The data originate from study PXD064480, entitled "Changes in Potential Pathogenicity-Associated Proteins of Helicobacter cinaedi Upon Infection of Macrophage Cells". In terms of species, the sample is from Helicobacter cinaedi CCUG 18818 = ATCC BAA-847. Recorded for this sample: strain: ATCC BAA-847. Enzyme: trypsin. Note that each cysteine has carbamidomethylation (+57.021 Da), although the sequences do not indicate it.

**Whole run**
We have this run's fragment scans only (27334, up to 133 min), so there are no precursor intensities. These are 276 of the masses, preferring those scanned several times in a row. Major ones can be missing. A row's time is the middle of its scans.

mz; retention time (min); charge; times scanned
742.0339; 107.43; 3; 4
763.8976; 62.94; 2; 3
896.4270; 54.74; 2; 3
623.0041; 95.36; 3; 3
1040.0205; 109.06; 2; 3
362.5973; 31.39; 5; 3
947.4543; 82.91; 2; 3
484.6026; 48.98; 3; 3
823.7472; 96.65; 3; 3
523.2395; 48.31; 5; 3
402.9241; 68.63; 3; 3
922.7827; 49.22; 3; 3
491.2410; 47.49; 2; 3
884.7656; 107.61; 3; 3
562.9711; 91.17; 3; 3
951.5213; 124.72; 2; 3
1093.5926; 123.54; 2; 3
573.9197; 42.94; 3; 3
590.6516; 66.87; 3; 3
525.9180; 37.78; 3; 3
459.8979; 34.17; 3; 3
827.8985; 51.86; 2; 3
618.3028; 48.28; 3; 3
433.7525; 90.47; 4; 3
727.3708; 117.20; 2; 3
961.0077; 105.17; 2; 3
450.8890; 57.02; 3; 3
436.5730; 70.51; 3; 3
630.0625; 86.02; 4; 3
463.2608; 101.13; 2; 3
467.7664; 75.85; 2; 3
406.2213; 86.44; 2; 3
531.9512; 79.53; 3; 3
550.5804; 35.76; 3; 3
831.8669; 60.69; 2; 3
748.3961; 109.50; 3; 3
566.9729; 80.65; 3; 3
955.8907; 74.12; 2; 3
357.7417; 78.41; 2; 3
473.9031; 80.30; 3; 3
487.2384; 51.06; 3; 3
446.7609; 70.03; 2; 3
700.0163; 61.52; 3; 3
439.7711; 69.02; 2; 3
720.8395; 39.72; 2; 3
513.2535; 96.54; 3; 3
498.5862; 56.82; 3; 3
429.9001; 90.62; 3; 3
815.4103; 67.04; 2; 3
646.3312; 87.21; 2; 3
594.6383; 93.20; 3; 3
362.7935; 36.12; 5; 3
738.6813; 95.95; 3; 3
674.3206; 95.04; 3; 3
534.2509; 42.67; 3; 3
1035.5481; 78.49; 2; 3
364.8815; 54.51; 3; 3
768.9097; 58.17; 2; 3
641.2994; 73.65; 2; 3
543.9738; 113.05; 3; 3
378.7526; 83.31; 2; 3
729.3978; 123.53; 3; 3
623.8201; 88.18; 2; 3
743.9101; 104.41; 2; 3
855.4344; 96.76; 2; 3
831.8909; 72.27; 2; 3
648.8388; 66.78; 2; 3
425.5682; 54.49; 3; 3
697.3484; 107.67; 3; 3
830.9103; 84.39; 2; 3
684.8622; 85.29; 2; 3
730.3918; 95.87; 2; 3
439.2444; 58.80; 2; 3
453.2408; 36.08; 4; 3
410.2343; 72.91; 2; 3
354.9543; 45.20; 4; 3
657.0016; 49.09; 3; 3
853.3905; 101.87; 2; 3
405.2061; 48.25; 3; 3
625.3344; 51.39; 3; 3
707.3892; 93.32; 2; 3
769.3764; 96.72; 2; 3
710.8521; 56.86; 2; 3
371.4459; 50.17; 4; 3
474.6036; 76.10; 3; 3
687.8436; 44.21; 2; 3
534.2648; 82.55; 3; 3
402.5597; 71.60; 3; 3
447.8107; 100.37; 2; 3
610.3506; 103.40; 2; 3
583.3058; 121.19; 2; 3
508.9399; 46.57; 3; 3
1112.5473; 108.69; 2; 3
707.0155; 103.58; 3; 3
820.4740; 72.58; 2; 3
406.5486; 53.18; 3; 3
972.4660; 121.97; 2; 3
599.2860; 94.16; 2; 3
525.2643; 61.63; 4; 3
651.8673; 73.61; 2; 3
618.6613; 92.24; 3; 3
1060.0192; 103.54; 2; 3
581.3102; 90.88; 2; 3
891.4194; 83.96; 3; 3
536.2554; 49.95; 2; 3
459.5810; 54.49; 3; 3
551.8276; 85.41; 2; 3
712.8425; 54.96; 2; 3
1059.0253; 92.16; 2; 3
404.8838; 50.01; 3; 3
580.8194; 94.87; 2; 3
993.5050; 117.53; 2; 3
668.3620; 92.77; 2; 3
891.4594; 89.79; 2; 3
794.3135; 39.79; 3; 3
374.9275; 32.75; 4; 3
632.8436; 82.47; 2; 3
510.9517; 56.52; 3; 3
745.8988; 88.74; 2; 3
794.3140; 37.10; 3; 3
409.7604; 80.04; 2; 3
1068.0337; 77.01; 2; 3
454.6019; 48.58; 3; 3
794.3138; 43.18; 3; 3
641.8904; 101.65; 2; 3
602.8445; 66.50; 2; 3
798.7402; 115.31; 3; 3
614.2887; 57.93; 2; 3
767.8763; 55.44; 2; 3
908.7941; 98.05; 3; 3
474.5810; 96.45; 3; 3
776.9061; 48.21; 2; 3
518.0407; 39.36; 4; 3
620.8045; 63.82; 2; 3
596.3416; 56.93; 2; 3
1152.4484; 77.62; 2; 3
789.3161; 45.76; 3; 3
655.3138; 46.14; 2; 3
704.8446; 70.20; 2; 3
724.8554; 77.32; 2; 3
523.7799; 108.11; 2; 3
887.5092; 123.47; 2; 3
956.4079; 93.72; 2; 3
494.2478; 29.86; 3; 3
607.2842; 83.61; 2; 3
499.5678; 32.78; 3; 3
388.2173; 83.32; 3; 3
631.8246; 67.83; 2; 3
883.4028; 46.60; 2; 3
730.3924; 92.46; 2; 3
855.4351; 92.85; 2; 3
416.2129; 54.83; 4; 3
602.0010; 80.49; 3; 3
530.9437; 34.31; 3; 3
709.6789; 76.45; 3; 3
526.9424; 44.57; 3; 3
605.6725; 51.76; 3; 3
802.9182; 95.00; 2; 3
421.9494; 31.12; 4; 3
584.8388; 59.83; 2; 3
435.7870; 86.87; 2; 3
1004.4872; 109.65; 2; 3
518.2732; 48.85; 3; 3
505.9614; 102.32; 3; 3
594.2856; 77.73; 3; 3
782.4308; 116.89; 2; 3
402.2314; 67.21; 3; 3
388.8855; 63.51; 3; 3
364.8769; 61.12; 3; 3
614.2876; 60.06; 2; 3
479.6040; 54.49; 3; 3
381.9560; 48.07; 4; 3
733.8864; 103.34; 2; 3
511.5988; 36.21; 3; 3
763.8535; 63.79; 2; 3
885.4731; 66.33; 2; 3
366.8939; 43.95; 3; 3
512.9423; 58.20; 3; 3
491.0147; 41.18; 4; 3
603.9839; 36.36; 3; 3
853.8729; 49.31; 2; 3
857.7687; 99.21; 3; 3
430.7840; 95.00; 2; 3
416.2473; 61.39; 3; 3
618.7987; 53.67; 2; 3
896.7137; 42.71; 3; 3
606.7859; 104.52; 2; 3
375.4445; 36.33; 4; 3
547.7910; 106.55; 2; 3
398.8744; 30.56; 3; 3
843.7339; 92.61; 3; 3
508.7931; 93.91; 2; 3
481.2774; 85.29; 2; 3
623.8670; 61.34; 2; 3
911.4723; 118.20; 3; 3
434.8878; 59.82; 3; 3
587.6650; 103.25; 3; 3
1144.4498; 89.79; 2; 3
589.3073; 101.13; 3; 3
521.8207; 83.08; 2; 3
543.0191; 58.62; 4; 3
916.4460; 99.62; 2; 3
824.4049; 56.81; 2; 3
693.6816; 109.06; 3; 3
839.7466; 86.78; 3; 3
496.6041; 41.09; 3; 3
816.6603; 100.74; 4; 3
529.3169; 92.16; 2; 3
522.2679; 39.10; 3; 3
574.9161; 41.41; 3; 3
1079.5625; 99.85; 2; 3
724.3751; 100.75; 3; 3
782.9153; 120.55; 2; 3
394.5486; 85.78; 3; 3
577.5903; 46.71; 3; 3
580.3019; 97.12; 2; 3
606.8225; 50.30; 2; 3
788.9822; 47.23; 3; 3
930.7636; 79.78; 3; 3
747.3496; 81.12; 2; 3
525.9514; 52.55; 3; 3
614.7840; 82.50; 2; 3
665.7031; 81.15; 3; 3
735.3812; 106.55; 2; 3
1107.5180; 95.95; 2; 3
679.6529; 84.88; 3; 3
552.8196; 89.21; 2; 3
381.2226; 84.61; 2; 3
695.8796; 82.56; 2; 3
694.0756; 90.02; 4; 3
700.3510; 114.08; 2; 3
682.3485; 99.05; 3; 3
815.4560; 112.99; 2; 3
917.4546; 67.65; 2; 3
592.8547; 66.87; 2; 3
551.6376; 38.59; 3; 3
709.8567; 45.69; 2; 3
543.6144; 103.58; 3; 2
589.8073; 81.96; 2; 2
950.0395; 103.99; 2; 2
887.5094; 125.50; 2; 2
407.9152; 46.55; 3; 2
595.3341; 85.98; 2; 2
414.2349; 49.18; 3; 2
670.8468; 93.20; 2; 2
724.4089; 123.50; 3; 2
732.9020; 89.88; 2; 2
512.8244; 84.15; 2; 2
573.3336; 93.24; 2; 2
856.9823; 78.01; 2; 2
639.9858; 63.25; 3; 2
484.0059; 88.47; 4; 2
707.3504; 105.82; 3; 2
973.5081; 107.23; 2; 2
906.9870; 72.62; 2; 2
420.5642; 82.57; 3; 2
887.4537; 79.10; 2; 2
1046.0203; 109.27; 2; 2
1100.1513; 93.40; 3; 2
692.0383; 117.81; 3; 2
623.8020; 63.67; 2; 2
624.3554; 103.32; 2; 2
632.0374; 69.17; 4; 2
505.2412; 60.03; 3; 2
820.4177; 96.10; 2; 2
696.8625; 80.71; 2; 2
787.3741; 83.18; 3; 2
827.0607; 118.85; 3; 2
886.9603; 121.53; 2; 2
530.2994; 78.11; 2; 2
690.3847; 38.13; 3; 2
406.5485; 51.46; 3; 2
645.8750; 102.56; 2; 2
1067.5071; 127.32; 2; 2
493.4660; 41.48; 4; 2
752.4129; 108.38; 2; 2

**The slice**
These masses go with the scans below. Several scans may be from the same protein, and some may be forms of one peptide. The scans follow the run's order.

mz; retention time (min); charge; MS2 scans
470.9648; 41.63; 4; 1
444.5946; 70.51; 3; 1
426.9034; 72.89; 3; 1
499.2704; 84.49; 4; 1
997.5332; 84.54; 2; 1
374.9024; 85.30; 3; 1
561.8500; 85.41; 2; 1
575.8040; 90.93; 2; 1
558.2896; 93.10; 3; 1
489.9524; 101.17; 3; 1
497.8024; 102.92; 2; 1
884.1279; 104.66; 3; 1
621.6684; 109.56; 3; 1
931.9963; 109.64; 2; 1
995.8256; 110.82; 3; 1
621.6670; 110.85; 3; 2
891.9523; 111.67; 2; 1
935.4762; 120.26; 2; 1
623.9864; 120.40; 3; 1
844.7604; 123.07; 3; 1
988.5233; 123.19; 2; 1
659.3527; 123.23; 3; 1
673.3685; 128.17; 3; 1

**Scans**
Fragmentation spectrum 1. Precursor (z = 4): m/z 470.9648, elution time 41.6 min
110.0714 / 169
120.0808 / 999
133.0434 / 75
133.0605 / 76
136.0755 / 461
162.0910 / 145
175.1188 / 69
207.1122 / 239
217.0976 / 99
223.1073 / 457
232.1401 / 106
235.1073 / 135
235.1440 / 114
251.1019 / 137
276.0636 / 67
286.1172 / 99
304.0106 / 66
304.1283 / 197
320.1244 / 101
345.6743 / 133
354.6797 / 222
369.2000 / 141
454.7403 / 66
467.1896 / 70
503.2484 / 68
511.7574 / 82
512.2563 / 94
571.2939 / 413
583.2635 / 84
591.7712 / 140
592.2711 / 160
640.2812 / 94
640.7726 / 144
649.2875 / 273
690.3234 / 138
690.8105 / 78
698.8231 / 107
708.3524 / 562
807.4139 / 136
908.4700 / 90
ID: unknown

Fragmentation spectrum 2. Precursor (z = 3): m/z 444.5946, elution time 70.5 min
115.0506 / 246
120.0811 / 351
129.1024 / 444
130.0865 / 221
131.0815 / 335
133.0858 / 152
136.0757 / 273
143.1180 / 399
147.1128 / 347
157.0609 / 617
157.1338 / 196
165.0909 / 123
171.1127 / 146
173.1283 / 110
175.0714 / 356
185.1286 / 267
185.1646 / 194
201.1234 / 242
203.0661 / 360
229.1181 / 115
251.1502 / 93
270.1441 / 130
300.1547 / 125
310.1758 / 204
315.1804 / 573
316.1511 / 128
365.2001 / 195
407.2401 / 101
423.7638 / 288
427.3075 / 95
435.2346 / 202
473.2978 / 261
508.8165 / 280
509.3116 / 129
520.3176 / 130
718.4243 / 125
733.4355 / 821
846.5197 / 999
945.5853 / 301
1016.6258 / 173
ID: SDLAVIGRPIYK [secure, 99%]
From: Orotidine 5'-phosphate decarboxylase (pyrF, A0AAI8MMK8)
Peak labels: y(1) (147.11) | y(2) (310.18) | y(4) (520.32) | y(6) (733.44) | y(7) (846.52) | y(7)(2+) (423.76) | y(8) (945.59) | y(8)(2+) (473.30) | y(9) (1016.63) | y(9)(2+) (508.82) | b(2) (203.07) | b(3) (316.15) | y(1)-18 (129.10) | y(1)-17 (130.09) | a(2) (175.07) | int AV-28 (143.12) | int LA-28 (157.13) | int AV (171.11) | int LA (185.13) | int DL-28 (201.12) | int DL (229.12) | int DLA (300.15) | immonium Y (136.08)

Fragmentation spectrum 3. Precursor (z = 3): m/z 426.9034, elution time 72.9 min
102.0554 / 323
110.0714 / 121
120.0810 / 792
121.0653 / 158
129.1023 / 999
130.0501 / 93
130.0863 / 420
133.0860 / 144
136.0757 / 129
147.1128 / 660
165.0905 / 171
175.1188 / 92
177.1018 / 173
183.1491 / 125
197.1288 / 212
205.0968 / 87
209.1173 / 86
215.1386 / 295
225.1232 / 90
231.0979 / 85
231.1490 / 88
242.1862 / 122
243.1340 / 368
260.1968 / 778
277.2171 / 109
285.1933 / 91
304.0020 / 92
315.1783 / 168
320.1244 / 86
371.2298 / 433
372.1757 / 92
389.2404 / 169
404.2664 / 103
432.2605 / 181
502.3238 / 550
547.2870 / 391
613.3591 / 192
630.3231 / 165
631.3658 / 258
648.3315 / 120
ID: KVGFDTELELK [secure, 99%]
From: Thioredoxin (trxA_1, A0AAI8MKH7)
Peak labels: y(1) (147.11) | y(2) (260.20) | y(3) (389.24) | y(4) (502.32) | y(5) (631.37) | b(3) (285.19) | b(4) (432.26) | b(5) (547.29) | b(6) (648.33) | y(1)-18 (129.10) | y(1)-17 (130.09) | y(2)-18 (242.19) | y(3)-18 (371.23) | y(5)-18 (613.36) | b(6)-18 (630.32) | a(4) (404.27) | int GF-28 (177.10) | int GF (205.10) | int EL-28 (215.14) | int EL-18 (225.12) | int TE (231.10) | int EL (243.13) | int GFD (320.12) | int ELE (372.18) | immonium E (102.06) | immonium F (120.08)

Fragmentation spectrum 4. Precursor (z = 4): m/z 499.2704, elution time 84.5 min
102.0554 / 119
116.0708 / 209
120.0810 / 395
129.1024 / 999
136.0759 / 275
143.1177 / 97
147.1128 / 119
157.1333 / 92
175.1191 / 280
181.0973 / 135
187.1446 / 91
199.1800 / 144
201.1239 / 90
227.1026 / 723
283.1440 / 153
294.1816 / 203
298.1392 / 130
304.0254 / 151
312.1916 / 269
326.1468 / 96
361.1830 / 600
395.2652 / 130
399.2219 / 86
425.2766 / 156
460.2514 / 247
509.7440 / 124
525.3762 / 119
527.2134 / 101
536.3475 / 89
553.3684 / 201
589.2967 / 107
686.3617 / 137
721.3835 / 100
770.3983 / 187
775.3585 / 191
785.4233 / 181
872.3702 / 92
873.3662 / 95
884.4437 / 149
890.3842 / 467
ID: KIPTLIFYKN[+0.9840]GEEVGER [secure, 99%]
From: Thioredoxin (trxA_1, A0AAI8MKH7)
Peak labels: y(1) (175.12) | y(3) (361.18) | y(3)(2+) (181.10) | y(4) (460.25) | y(5) (589.30) | y(7) (775.36) | y(8) (890.38) | y(9)(2+) (509.74) | b(5) (553.37) | y(8)-18 (872.37) | y(8)-17 (873.37) | b(5)-17 (536.35) | a(5) (525.38) | int IPT-18 (294.18) | int IPT (312.19) | int IPTL (425.28) | immonium E (102.06) | immonium F (120.08) | immonium Y (136.08)

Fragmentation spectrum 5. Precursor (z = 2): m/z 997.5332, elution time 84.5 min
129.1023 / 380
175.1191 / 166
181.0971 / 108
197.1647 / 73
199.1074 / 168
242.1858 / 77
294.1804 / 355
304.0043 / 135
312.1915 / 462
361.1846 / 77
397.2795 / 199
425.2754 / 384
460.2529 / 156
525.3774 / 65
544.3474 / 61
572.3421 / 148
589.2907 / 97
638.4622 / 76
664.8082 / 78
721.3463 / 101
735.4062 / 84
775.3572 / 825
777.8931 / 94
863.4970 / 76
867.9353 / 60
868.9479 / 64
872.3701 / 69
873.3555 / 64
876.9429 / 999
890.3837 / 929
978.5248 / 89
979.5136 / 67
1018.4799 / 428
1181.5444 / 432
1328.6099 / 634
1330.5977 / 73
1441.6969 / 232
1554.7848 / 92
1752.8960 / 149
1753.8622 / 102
Same neutral mass as scan 4, at another charge and at about the same time. The peaks in common include scan 4's y(1), y(3), y(4), y(5), y(7) and y(8).
ID: KIPTLIFYKN[+0.9840]GEEVGER [secure, 99%]
From: Thioredoxin (trxA_1, A0AAI8MKH7)
Peak labels: y(1) (175.12) | y(3) (361.18) | y(4) (460.25) | y(5) (589.29) | y(7) (775.36) | y(8) (890.38) | y(9) (1018.48) | y(10) (1181.54) | y(11) (1328.61) | y(11)(2+) (664.81) | y(12) (1441.70) | y(12)(2+) (721.35) | y(13) (1554.78) | y(13)(2+) (777.89) | y(15)(2+) (876.94) | b(2) (242.19) | y(8)-18 (872.37) | y(8)-17 (873.36) | y(15)-18(2+) (867.94) | int PT-18 (181.10) | int PT (199.11) | int IPT-18 (294.18) | int IPT (312.19) | int IPTL (425.28) | int PTLIF (572.34) | int PTLIFY (735.41)

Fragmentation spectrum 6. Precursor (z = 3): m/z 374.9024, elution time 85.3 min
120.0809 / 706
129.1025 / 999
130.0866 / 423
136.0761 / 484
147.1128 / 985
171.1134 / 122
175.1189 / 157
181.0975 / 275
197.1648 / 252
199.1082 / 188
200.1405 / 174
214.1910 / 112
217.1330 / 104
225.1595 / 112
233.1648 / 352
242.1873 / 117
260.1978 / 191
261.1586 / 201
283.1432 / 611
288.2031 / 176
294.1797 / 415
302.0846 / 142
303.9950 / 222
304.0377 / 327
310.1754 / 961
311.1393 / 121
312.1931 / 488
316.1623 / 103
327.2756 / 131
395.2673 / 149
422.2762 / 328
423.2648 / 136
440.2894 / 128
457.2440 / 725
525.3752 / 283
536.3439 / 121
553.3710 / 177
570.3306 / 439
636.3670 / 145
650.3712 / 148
Against scan 5, the neutral mass is about 871.37 Da lighter. Recurring here: that scan's b(2). Moved by the same mass: that scan's y(9) to 147.11 (y(1) here), y(10) to 310.18 (y(2) here), y(11) to 457.24 (y(3) here), y(12) to 570.33 (y(4) here).
ID: KIPTLIFYK [secure, 99%]
From: Thioredoxin (trxA_1, A0AAI8MKH7)
Peak labels: y(1) (147.11) | y(2) (310.18) | y(3) (457.24) | y(4) (570.33) | b(2) (242.19) | b(4) (440.29) | b(5) (553.37) | y(1)-18 (129.10) | y(1)-17 (130.09) | b(2)-17 (225.16) | b(4)-18 (422.28) | b(4)-17 (423.26) | b(5)-17 (536.34) | a(2) (214.19) | a(5) (525.38) | int PT-28 (171.11) | int PT-18 (181.10) | int PT (199.11) | int IF-28 (233.16) | int IF (261.16) | int FY-28 (283.14) | int IPT-18 (294.18) | int FY (311.14) | int IPT (312.19) | immonium F (120.08) | immonium Y (136.08)

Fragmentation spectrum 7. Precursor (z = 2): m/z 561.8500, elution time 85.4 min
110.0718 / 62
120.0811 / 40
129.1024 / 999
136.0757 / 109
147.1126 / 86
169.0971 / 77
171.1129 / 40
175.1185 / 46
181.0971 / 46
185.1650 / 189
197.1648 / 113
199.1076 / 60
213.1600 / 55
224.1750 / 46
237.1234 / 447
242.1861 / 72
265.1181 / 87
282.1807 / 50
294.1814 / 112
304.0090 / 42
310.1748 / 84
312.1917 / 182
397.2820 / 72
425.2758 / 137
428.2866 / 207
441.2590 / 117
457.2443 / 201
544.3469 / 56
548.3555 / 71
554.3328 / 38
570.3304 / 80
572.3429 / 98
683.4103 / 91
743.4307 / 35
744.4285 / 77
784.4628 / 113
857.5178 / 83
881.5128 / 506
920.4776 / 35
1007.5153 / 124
Same neutral mass as scan 6, in a different charge state and at about the same time. Shared peaks include scan 6's b(2), y(1), y(2), y(3) and y(4).
ID: KIPTLIFYK [secure, 99%]
From: Thioredoxin (trxA_1, A0AAI8MKH7)
Peak labels: y(1) (147.11) | y(2) (310.17) | y(3) (457.24) | y(4) (570.33) | y(5) (683.41) | y(6) (784.46) | y(7) (881.51) | y(7)(2+) (441.26) | b(2) (242.19) | y(1)-18 (129.10) | b(2)-18 (224.18) | int IPT-18 (294.18) | int IPT (312.19) | int IPTL (425.28) | int PTLIF (572.34) | immonium F (120.08) | immonium Y (136.08)

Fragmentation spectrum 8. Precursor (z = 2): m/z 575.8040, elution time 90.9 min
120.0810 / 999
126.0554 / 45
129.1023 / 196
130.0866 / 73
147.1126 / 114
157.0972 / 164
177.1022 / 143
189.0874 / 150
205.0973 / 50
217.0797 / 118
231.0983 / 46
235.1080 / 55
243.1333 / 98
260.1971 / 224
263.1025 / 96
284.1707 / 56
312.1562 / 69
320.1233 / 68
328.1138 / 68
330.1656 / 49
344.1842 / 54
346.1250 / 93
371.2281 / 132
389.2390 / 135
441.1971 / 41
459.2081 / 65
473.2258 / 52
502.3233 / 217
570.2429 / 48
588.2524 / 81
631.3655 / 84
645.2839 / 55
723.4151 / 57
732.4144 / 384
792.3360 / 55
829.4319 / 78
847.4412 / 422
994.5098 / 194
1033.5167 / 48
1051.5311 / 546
Relative to scan 3, the neutral mass is about 128.09 Da lighter. The peaks in common include scan 3's y(1), y(2), y(3), y(4) and y(5). Shifted by that mass: that scan's b(3) to 157.10 (b(2) here).
ID: VGFDTELELK [secure, 99%]
From: Thioredoxin (trxA_1, A0AAI8MKH7)
Peak labels: y(1) (147.11) | y(2) (260.20) | y(3) (389.24) | y(4) (502.32) | y(5) (631.37) | y(6) (732.41) | y(7) (847.44) | y(8) (994.51) | y(9) (1051.53) | b(2) (157.10) | y(1)-17 (130.09) | y(3)-18 (371.23) | y(7)-18 (829.43) | y(9)-18 (1033.52) | a(2) (129.10) | int GF-28 (177.10) | int DT-28 (189.09) | int GF (205.10) | int DT (217.08) | int TE (231.10) | int FD-28 (235.11) | int EL (243.13) | int FD (263.10) | int GFD (320.12) | int DTE-18 (328.11) | int TEL (344.18) | int DTE (346.13) | int DTEL (459.21) | int TELE (473.23) | immonium F (120.08)

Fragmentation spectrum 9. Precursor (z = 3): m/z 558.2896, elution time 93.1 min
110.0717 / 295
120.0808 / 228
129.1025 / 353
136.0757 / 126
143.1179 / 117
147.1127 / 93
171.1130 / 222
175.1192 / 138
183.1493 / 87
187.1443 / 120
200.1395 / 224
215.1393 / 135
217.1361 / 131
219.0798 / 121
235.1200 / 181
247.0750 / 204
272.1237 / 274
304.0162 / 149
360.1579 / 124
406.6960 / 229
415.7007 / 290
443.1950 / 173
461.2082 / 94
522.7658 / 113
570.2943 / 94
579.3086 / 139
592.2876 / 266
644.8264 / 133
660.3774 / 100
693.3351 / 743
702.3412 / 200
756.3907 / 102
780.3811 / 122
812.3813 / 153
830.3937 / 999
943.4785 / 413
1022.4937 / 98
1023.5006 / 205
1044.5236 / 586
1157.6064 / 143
ID: LGVDMLTIHTSCGLR [secure, 99%]
From: Orotidine 5'-phosphate decarboxylase (pyrF, A0AAI8MMK8)
Peak labels: y(1) (175.12) | y(5) (592.29) | y(6) (693.34) | y(7) (830.39) | y(7)(2+) (415.70) | y(8) (943.48) | y(9) (1044.52) | y(9)(2+) (522.77) | y(10) (1157.61) | y(10)(2+) (579.31) | y(11)(2+) (644.83) | y(12)(2+) (702.34) | y(14)(2+) (780.38) | b(2) (171.11) | y(7)-18 (812.38) | y(7)-18(2+) (406.70) | a(2) (143.12) | int LT-28 (187.14) | int LT (215.14) | int DM-28 (219.08) | int DM (247.08) | int GVD (272.12) | int DML (360.16) | int DMLT (461.21) | immonium H (110.07)

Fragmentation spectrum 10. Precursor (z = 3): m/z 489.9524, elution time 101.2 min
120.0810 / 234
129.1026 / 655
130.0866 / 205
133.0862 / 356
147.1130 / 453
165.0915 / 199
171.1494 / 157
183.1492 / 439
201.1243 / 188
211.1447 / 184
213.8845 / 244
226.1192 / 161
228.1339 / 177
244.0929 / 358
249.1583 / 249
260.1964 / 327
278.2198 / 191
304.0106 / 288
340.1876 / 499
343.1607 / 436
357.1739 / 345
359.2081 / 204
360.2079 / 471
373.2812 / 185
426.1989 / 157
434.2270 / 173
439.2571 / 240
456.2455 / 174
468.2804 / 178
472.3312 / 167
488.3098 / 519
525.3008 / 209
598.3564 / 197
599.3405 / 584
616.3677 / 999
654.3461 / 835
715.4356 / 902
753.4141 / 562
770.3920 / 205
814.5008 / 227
ID: ADKPIEVVQDILK [secure, 99%]
From: Orotidine 5'-phosphate decarboxylase (pyrF, A0AAI8MMK8)
Peak labels: y(1) (147.11) | y(2) (260.20) | y(3) (373.28) | y(4) (488.31) | y(5) (616.37) | y(6) (715.44) | y(7) (814.50) | b(5) (525.30) | b(6) (654.35) | b(7) (753.41) | y(1)-18 (129.10) | y(1)-17 (130.09) | y(5)-18 (598.36) | y(5)-17 (599.34) | int PI-28 (183.15) | int PI (211.14) | int VQ (228.13) | int QD (244.09) | int PIE (340.19) | int VQD (343.16) | int PIEV (439.26) | int EVVQ (456.25) | int KPIE (468.28)

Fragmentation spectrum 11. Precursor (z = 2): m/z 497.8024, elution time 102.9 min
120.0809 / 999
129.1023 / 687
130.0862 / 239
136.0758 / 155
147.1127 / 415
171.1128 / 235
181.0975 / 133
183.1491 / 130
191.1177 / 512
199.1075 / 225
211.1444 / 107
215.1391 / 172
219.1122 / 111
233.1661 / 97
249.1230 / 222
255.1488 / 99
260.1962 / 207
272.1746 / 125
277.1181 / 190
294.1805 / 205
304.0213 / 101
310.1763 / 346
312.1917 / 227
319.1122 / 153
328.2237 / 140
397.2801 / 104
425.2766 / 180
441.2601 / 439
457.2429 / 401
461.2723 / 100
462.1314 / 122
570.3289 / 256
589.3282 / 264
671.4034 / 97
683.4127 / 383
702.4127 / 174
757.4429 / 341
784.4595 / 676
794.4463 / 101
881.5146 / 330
Relative to scan 6, this peptide measures about 128.10 Da lighter. Shared peaks include that scan's y(1), y(2), y(3) and y(4). Shifted by that mass: scan 6's b(4) to 312.19 (b(3) here), b(5) to 425.28 (b(4) here).
ID: IPTLIFYK [secure, 99%]
From: Thioredoxin (trxA_1, A0AAI8MKH7)
Peak labels: y(1) (147.11) | y(2) (310.18) | y(3) (457.24) | y(4) (570.33) | y(5) (683.41) | y(6) (784.46) | y(7) (881.51) | y(7)(2+) (441.26) | b(2) (211.14) | b(3) (312.19) | b(4) (425.28) | y(1)-18 (129.10) | y(1)-17 (130.09) | b(3)-18 (294.18) | a(2) (183.15) | a(4) (397.28) | int PT-28 (171.11) | int PT-18 (181.10) | int PT (199.11) | int TL (215.14) | int TLI (328.22) | immonium F (120.08) | immonium Y (136.08)

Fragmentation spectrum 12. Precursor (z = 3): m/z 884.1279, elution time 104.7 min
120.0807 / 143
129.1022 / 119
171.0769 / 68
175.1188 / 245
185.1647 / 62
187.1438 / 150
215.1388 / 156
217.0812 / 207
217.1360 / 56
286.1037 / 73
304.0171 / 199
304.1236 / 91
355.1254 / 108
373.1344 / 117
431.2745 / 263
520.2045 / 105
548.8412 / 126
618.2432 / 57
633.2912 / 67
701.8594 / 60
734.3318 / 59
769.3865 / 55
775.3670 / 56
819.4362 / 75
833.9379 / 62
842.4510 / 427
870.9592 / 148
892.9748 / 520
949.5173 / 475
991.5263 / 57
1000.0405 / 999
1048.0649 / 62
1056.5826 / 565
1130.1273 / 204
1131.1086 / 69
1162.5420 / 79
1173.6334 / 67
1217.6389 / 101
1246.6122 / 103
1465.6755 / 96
ID: TDSSFLTITPAIRPFGENVGDQKR at M+1 [secure, 99%]
From: Orotidine 5'-phosphate decarboxylase (pyrF, A0AAI8MMK8)
Peak labels: y(1) (175.12) | y(3) (431.27) | y(11) (1246.61) | y(12)(2+) (701.86) | y(15)(2+) (842.45) | y(16)(2+) (892.97) | y(17)(2+) (949.52) | y(18)(2+) (1000.04) | y(19)(2+) (1056.58) | y(20)(2+) (1130.13) | y(21)(2+) (1173.63) | b(2) (217.08) | y(15)-17(2+) (833.94) | y(18)-17(2+) (991.53) | y(19)-17(2+) (1048.06) | b(3)-18 (286.10) | b(4)-18 (373.13) | b(5)-18 (520.20) | b(6)-18 (633.29) | b(7)-18 (734.33) | int LT-28 (187.14) | int LT (215.14) | immonium F (120.08)

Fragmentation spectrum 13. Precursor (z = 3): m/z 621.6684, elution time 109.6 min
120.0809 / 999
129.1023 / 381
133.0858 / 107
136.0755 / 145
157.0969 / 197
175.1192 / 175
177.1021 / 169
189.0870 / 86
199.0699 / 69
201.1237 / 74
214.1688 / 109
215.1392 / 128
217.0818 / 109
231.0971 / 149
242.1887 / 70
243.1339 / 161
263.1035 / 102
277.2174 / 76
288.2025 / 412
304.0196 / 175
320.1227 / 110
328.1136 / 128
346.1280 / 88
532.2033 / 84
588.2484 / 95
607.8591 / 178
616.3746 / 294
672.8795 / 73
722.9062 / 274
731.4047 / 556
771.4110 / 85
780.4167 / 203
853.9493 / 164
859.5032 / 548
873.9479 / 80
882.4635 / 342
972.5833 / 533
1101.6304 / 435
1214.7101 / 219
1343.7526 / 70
Relative to scan 8, this peptide measures about 712.39 Da heavier. Recurring here: scan 8's b(2). Moved by the same mass: scan 8's y(1) to 859.50 (y(7) here), y(2) to 972.58 (y(8) here), y(3) to 1101.63 (y(9) here), y(4) to 1214.71 (y(10) here), y(5) to 1343.75 (y(11) here).
ID: VGFDTELELKDTLNIR [secure, 99%]
From: Thioredoxin (trxA_1, A0AAI8MKH7)
Peak labels: y(1) (175.12) | y(2) (288.20) | y(5) (616.37) | y(6) (731.40) | y(7) (859.50) | y(8) (972.58) | y(9) (1101.63) | y(10) (1214.71) | y(10)(2+) (607.86) | y(11) (1343.75) | y(12)(2+) (722.91) | y(13)(2+) (780.42) | y(14)(2+) (853.95) | y(15)(2+) (882.46) | b(2) (157.10) | y(13)-18(2+) (771.41) | y(15)-17(2+) (873.95) | a(2) (129.10) | int DT-28 (189.09) | int DT-18 (199.07) | int TL (215.14) | int DT (217.08) | int TE (231.10) | int LK (242.19) | int EL (243.13) | int FD (263.10) | int GFD (320.12) | immonium F (120.08)

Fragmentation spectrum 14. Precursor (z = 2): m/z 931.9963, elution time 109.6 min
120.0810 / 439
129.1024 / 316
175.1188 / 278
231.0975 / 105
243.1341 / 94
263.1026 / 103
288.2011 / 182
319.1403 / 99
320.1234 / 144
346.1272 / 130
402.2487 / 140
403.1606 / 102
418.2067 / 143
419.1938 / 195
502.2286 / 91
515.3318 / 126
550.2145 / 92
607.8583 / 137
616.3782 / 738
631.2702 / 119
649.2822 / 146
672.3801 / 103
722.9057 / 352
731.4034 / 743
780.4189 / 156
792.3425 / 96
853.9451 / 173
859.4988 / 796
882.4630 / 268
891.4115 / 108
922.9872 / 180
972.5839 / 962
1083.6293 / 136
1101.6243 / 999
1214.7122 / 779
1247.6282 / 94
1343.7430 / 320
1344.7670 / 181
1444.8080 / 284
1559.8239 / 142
Same neutral mass as scan 13, in a different charge state and at about the same time. Recurring here: scan 13's y(9), y(10), y(10)(2+), y(11), y(12)(2+), y(13)(2+), y(14)(2+) and y(15)(2+).
ID: VGFDTELELKDTLNIR [secure, 99%]
From: Thioredoxin (trxA_1, A0AAI8MKH7)
Peak labels: y(1) (175.12) | y(2) (288.20) | y(3) (402.25) | y(4) (515.33) | y(5) (616.38) | y(6) (731.40) | y(7) (859.50) | y(8) (972.58) | y(9) (1101.62) | y(10) (1214.71) | y(10)(2+) (607.86) | y(11) (1343.74) | y(11)(2+) (672.38) | y(12) (1444.81) | y(12)(2+) (722.91) | y(13) (1559.82) | y(13)(2+) (780.42) | y(14)(2+) (853.95) | y(15)(2+) (882.46) | b(4) (419.19) | b(6) (649.28) | b(8) (891.41) | b(11) (1247.63) | y(9)-18 (1083.63) | b(5)-18 (502.23) | b(6)-18 (631.27) | a(2) (129.10) | parent-18(2+) (922.99) | int TE (231.10) | int EL (243.13) | int FD (263.10) | int GFD (320.12) | int DTE (346.13) | immonium F (120.08)

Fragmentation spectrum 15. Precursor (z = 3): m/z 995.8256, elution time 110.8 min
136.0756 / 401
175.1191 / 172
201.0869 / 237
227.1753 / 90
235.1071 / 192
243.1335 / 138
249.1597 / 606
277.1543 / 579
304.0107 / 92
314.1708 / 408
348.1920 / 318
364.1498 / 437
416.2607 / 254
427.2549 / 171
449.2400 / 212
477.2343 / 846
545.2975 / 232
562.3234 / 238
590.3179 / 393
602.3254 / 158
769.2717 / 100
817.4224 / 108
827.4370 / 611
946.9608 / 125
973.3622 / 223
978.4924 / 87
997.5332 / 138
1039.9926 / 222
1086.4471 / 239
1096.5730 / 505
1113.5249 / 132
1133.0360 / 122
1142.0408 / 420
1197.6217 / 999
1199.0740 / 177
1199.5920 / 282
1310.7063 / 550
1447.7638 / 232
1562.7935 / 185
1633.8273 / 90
ID: none found

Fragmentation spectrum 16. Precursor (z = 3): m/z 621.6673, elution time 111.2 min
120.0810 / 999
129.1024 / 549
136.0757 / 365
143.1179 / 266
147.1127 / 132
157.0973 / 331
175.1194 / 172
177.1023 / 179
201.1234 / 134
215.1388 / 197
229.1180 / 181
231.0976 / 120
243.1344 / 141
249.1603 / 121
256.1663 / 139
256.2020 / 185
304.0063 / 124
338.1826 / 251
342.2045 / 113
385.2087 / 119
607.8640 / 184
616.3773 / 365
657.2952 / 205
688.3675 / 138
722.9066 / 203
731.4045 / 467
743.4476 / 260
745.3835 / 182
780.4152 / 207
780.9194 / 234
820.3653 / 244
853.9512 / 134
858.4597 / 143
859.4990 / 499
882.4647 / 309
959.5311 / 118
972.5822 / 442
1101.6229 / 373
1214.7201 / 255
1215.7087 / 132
The same neutral mass as scan 14, at another charge, but 2 min later. Recurring here: scan 14's y(8), y(9), y(10), y(10)(2+), y(12)(2+), y(13)(2+), y(14)(2+) and y(15)(2+).
ID: VGFDTELELKDTLNIR [secure, 99%]
From: Thioredoxin (trxA_1, A0AAI8MKH7)
Peak labels: y(1) (175.12) | y(5) (616.38) | y(6) (731.40) | y(7) (859.50) | y(8) (972.58) | y(9) (1101.62) | y(10) (1214.72) | y(10)(2+) (607.86) | y(12)(2+) (722.91) | y(13)(2+) (780.42) | y(14)(2+) (853.95) | y(15)(2+) (882.46) | b(2) (157.10) | a(2) (129.10) | int TL (215.14) | int TE (231.10) | int EL (243.13) | immonium F (120.08) | y(13)(2+) 13C (780.92)

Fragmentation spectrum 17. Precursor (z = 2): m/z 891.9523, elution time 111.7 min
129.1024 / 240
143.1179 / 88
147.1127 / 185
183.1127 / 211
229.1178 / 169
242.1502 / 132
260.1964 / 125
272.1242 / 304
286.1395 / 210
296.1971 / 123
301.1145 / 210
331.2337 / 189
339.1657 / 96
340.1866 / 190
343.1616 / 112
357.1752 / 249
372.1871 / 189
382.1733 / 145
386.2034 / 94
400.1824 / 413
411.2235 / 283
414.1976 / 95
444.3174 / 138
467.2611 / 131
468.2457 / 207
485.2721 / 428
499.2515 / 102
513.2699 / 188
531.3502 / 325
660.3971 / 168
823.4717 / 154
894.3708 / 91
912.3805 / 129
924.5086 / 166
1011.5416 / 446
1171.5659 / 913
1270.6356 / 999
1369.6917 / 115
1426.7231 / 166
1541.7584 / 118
ID: AGIDGVVCSTYESLAIK [secure, 99%]
From: Orotidine 5'-phosphate decarboxylase (pyrF, A0AAI8MMK8)
Peak labels: y(1) (147.11) | y(2) (260.20) | y(3) (331.23) | y(4) (444.32) | y(5) (531.35) | y(6) (660.40) | y(8) (924.51) | y(9) (1011.54) | y(10) (1171.57) | y(11) (1270.64) | y(12) (1369.69) | y(13) (1426.72) | y(14) (1541.76) | b(3) (242.15) | b(4) (357.18) | b(5) (414.20) | b(6) (513.27) | y(1)-18 (129.10) | b(4)-18 (339.17) | a(5) (386.20) | a(6) (485.27) | int ID (229.12) | int DGV (272.12) | int GID (286.14) | int GIDG (343.16)

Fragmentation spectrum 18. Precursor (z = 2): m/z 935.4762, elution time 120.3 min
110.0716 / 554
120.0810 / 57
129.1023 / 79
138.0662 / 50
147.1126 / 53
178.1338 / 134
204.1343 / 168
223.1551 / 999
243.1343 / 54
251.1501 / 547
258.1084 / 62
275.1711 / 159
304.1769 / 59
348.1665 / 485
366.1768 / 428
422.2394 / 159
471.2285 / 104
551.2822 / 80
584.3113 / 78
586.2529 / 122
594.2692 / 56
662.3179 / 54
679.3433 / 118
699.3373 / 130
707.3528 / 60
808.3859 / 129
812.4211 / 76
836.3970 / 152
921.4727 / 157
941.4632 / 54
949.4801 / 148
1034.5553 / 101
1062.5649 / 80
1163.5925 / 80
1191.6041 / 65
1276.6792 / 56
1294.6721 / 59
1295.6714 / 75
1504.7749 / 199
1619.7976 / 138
ID: HIDPMLEILEQEFAGK [secure, 99%]
From: Thioredoxin (trxA_1, A0AAI8MKH7)
Peak labels: y(1) (147.11) | y(2) (204.13) | y(3) (275.17) | y(4) (422.24) | y(5) (551.28) | y(6) (679.34) | y(7) (808.39) | y(8) (921.47) | y(9) (1034.56) | y(10) (1163.59) | y(11) (1276.68) | y(13) (1504.77) | y(14) (1619.80) | b(2) (251.15) | b(3) (366.18) | b(5) (594.27) | b(6) (707.35) | b(7) (836.40) | b(8) (949.48) | b(9) (1062.56) | b(10) (1191.60) | y(1)-18 (129.10) | y(6)-17 (662.32) | b(3)-18 (348.17) | a(2) (223.16) | int LE (243.13) | int EQ (258.11) | int PMLE (471.23) | int PMLEI (584.31) | immonium H (110.07) | immonium F (120.08)

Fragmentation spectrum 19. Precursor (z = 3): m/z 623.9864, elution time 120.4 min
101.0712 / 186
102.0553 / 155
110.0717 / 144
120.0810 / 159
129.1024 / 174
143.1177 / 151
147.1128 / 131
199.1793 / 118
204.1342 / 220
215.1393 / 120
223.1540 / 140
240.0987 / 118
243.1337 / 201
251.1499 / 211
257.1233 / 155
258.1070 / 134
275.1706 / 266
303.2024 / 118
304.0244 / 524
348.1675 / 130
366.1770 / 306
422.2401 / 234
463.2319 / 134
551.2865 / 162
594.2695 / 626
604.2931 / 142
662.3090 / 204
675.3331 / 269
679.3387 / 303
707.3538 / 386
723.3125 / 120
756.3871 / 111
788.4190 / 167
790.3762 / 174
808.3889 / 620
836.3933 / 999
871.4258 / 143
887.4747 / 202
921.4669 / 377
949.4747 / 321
Same neutral mass as scan 18, in a different charge state and at about the same time. Recurring here: that scan's y(1), y(2), y(3), y(4), y(5), y(6), y(7) and y(8).
ID: HIDPMLEILEQEFAGK [secure, 99%]
From: Thioredoxin (trxA_1, A0AAI8MKH7)
Peak labels: y(1) (147.11) | y(2) (204.13) | y(3) (275.17) | y(4) (422.24) | y(5) (551.29) | y(6) (679.34) | y(7) (808.39) | y(8) (921.47) | b(2) (251.15) | b(3) (366.18) | b(4) (463.23) | b(5) (594.27) | b(6) (707.35) | b(7) (836.39) | b(8) (949.47) | y(1)-18 (129.10) | y(6)-17 (662.31) | y(7)-18 (790.38) | b(3)-18 (348.17) | a(2) (223.15) | int LE-28 (215.14) | int EQ-18 (240.10) | int LE (243.13) | int EQ (258.11) | immonium Q (101.07) | immonium E (102.06) | immonium H (110.07) | immonium F (120.08)

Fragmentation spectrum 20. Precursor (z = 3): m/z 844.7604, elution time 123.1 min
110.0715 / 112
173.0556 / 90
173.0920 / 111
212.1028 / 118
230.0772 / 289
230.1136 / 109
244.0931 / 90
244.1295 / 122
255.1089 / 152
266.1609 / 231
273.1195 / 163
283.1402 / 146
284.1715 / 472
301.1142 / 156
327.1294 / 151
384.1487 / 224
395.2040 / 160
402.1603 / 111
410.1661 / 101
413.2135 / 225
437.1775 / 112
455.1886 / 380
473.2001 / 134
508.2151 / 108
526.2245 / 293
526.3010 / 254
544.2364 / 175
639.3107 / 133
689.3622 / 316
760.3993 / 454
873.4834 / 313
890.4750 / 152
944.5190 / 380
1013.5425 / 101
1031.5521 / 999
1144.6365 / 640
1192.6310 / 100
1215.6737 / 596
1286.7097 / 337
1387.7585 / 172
ID: LCIALDNENLQENLCLLESLR at M+2 [uncertain, 45%]; else NDKIIDHSSTKGDGGFVWLEGGAK at M+1 [outside chance, 15%]
The fragments do not clearly separate these candidates.
From: Orotidine 5'-phosphate decarboxylase (pyrF, A0AAI8MMK8), if the peptide is right
Peak labels, taking the likeliest candidate: y(7) (890.48) | y(4)-17(2+) (244.13)

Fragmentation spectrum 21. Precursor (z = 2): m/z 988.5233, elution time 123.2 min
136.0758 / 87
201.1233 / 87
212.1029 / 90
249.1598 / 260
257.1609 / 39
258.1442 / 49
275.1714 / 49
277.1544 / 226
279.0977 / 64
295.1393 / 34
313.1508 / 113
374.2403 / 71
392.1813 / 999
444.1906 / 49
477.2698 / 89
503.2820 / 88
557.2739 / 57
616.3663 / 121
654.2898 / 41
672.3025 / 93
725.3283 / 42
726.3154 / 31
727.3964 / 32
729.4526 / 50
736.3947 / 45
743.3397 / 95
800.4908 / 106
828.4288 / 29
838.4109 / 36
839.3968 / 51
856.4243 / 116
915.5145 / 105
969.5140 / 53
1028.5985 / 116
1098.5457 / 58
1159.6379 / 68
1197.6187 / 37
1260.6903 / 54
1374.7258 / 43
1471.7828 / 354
ID: LYDIPNTMLDAIIEVQK [secure, 99%]
From: Orotidine 5'-phosphate decarboxylase (pyrF, A0AAI8MMK8)
Peak labels: y(2) (275.17) | y(3) (374.24) | y(4) (503.28) | y(5) (616.37) | y(6) (729.45) | y(7) (800.49) | y(8) (915.51) | y(9) (1028.60) | y(10) (1159.64) | y(11) (1260.69) | y(12) (1374.73) | y(13) (1471.78) | y(13)(2+) (736.39) | b(2) (277.15) | b(3) (392.18) | y(2)-18 (257.16) | y(2)-17 (258.14) | y(13)-18(2+) (727.40) | a(2) (249.16) | int PN (212.10) | int YD (279.10) | int PNT-18 (295.14) | int PNT (313.15) | int PNTM (444.19) | int PNTML (557.27) | int PNTMLD (672.30) | immonium Y (136.08)

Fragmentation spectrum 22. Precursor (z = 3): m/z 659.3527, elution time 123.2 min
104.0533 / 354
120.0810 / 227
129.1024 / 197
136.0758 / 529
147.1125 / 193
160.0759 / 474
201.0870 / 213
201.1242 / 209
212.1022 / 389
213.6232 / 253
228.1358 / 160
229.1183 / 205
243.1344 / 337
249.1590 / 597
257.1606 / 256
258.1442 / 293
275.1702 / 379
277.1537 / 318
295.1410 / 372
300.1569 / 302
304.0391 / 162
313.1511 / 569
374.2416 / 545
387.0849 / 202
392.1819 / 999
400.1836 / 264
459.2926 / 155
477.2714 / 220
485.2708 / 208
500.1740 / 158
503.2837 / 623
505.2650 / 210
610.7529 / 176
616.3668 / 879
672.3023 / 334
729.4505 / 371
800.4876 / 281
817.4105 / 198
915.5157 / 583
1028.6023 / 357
Same neutral mass as scan 21, in a different charge state and at about the same time. Shared peaks include that scan's y(2), y(3), y(4), y(5), y(6), y(7), y(8) and y(9).
ID: LYDIPNTMLDAIIEVQK [secure, 99%]
From: Orotidine 5'-phosphate decarboxylase (pyrF, A0AAI8MMK8)
Peak labels: y(1) (147.11) | y(2) (275.17) | y(3) (374.24) | y(4) (503.28) | y(5) (616.37) | y(6) (729.45) | y(7) (800.49) | y(8) (915.52) | y(9) (1028.60) | b(2) (277.15) | b(3) (392.18) | b(4) (505.27) | b(7) (817.41) | y(1)-18 (129.10) | y(2)-18 (257.16) | y(2)-17 (258.14) | y(4)-18 (485.27) | a(2) (249.16) | a(4) (477.27) | int DI-28 (201.12) | int PN (212.10) | int VQ (228.14) | int DI (229.12) | int IE (243.13) | int PNT-18 (295.14) | int LDA (300.16) | int PNT (313.15) | int PNTMLD (672.30) | immonium M (104.05) | immonium Y (136.08)

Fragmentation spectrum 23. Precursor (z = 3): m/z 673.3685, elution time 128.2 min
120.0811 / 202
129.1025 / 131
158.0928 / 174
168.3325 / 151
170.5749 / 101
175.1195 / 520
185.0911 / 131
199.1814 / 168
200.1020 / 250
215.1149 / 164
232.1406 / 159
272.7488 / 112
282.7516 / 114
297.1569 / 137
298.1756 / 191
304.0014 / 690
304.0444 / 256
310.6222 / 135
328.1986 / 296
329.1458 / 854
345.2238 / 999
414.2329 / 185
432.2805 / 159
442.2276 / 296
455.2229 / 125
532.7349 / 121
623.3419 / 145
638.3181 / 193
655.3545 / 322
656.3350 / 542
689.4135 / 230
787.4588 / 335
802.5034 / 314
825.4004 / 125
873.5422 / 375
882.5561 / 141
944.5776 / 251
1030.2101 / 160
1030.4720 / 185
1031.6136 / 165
ID: no reliable match
Seems to contain ions of: TTLSAAISAVLATK, 2+, precursor 673.90. Ions: y(4) (432.28) | y(8) (802.50) | y(9) (873.54) | y(10) (944.58) | y(11) (1031.61)

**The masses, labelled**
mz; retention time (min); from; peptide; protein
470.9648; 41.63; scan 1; unknown; -
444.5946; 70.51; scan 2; SDLAVIGRPIYK; pyrF
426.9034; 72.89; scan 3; KVGFDTELELK; Thioredoxin (A0AAI8MKH7)
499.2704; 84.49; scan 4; KIPTLIFYKN[+0.9840]GEEVGER; Thioredoxin (A0AAI8MKH7)
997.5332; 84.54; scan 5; KIPTLIFYKN[+0.9840]GEEVGER; Thioredoxin (A0AAI8MKH7)
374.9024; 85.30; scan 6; KIPTLIFYK; Thioredoxin (A0AAI8MKH7)
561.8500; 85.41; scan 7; KIPTLIFYK; Thioredoxin (A0AAI8MKH7)
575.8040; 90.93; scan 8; VGFDTELELK; Thioredoxin (A0AAI8MKH7)
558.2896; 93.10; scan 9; LGVDMLTIHTSCGLR; pyrF
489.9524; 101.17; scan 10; ADKPIEVVQDILK; pyrF
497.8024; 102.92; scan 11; IPTLIFYK; Thioredoxin (A0AAI8MKH7)
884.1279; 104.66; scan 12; TDSSFLTITPAIRPFGENVGDQKR at M+1; pyrF
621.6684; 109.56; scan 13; VGFDTELELKDTLNIR; Thioredoxin (A0AAI8MKH7)
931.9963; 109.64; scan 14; VGFDTELELKDTLNIR; Thioredoxin (A0AAI8MKH7)
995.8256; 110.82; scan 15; unknown; -
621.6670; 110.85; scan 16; VGFDTELELKDTLNIR; Thioredoxin (A0AAI8MKH7)
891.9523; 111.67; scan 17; AGIDGVVCSTYESLAIK; pyrF
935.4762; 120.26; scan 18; HIDPMLEILEQEFAGK; Thioredoxin (A0AAI8MKH7)
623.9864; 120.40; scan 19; HIDPMLEILEQEFAGK; Thioredoxin (A0AAI8MKH7)
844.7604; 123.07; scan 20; LCIALDNENLQENLCLLESLR at M+2 (only a guess); pyrF, if the peptide is right
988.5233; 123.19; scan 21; LYDIPNTMLDAIIEVQK; pyrF
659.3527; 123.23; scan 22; LYDIPNTMLDAIIEVQK; pyrF
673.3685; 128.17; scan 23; unknown; -

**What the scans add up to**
- Scans 2, 9, 10, 12, 17, 21 and 22: 6 peptides of Orotidine 5'-phosphate decarboxylase (pyrF, A0AAI8MMK8). These scans cover residues 67-98, 151-167, 170-193 and 205-229 of its 235 residues. Scan 20 may belong here too.
- Scans 3, 4, 5, 6, 7, 8, 11, 13, 14, 16, 18 and 19: 7 peptides of Thioredoxin (trxA_1, A0AAI8MKH7). These scans cover residues 33-48 and 53-86 of its 104 residues.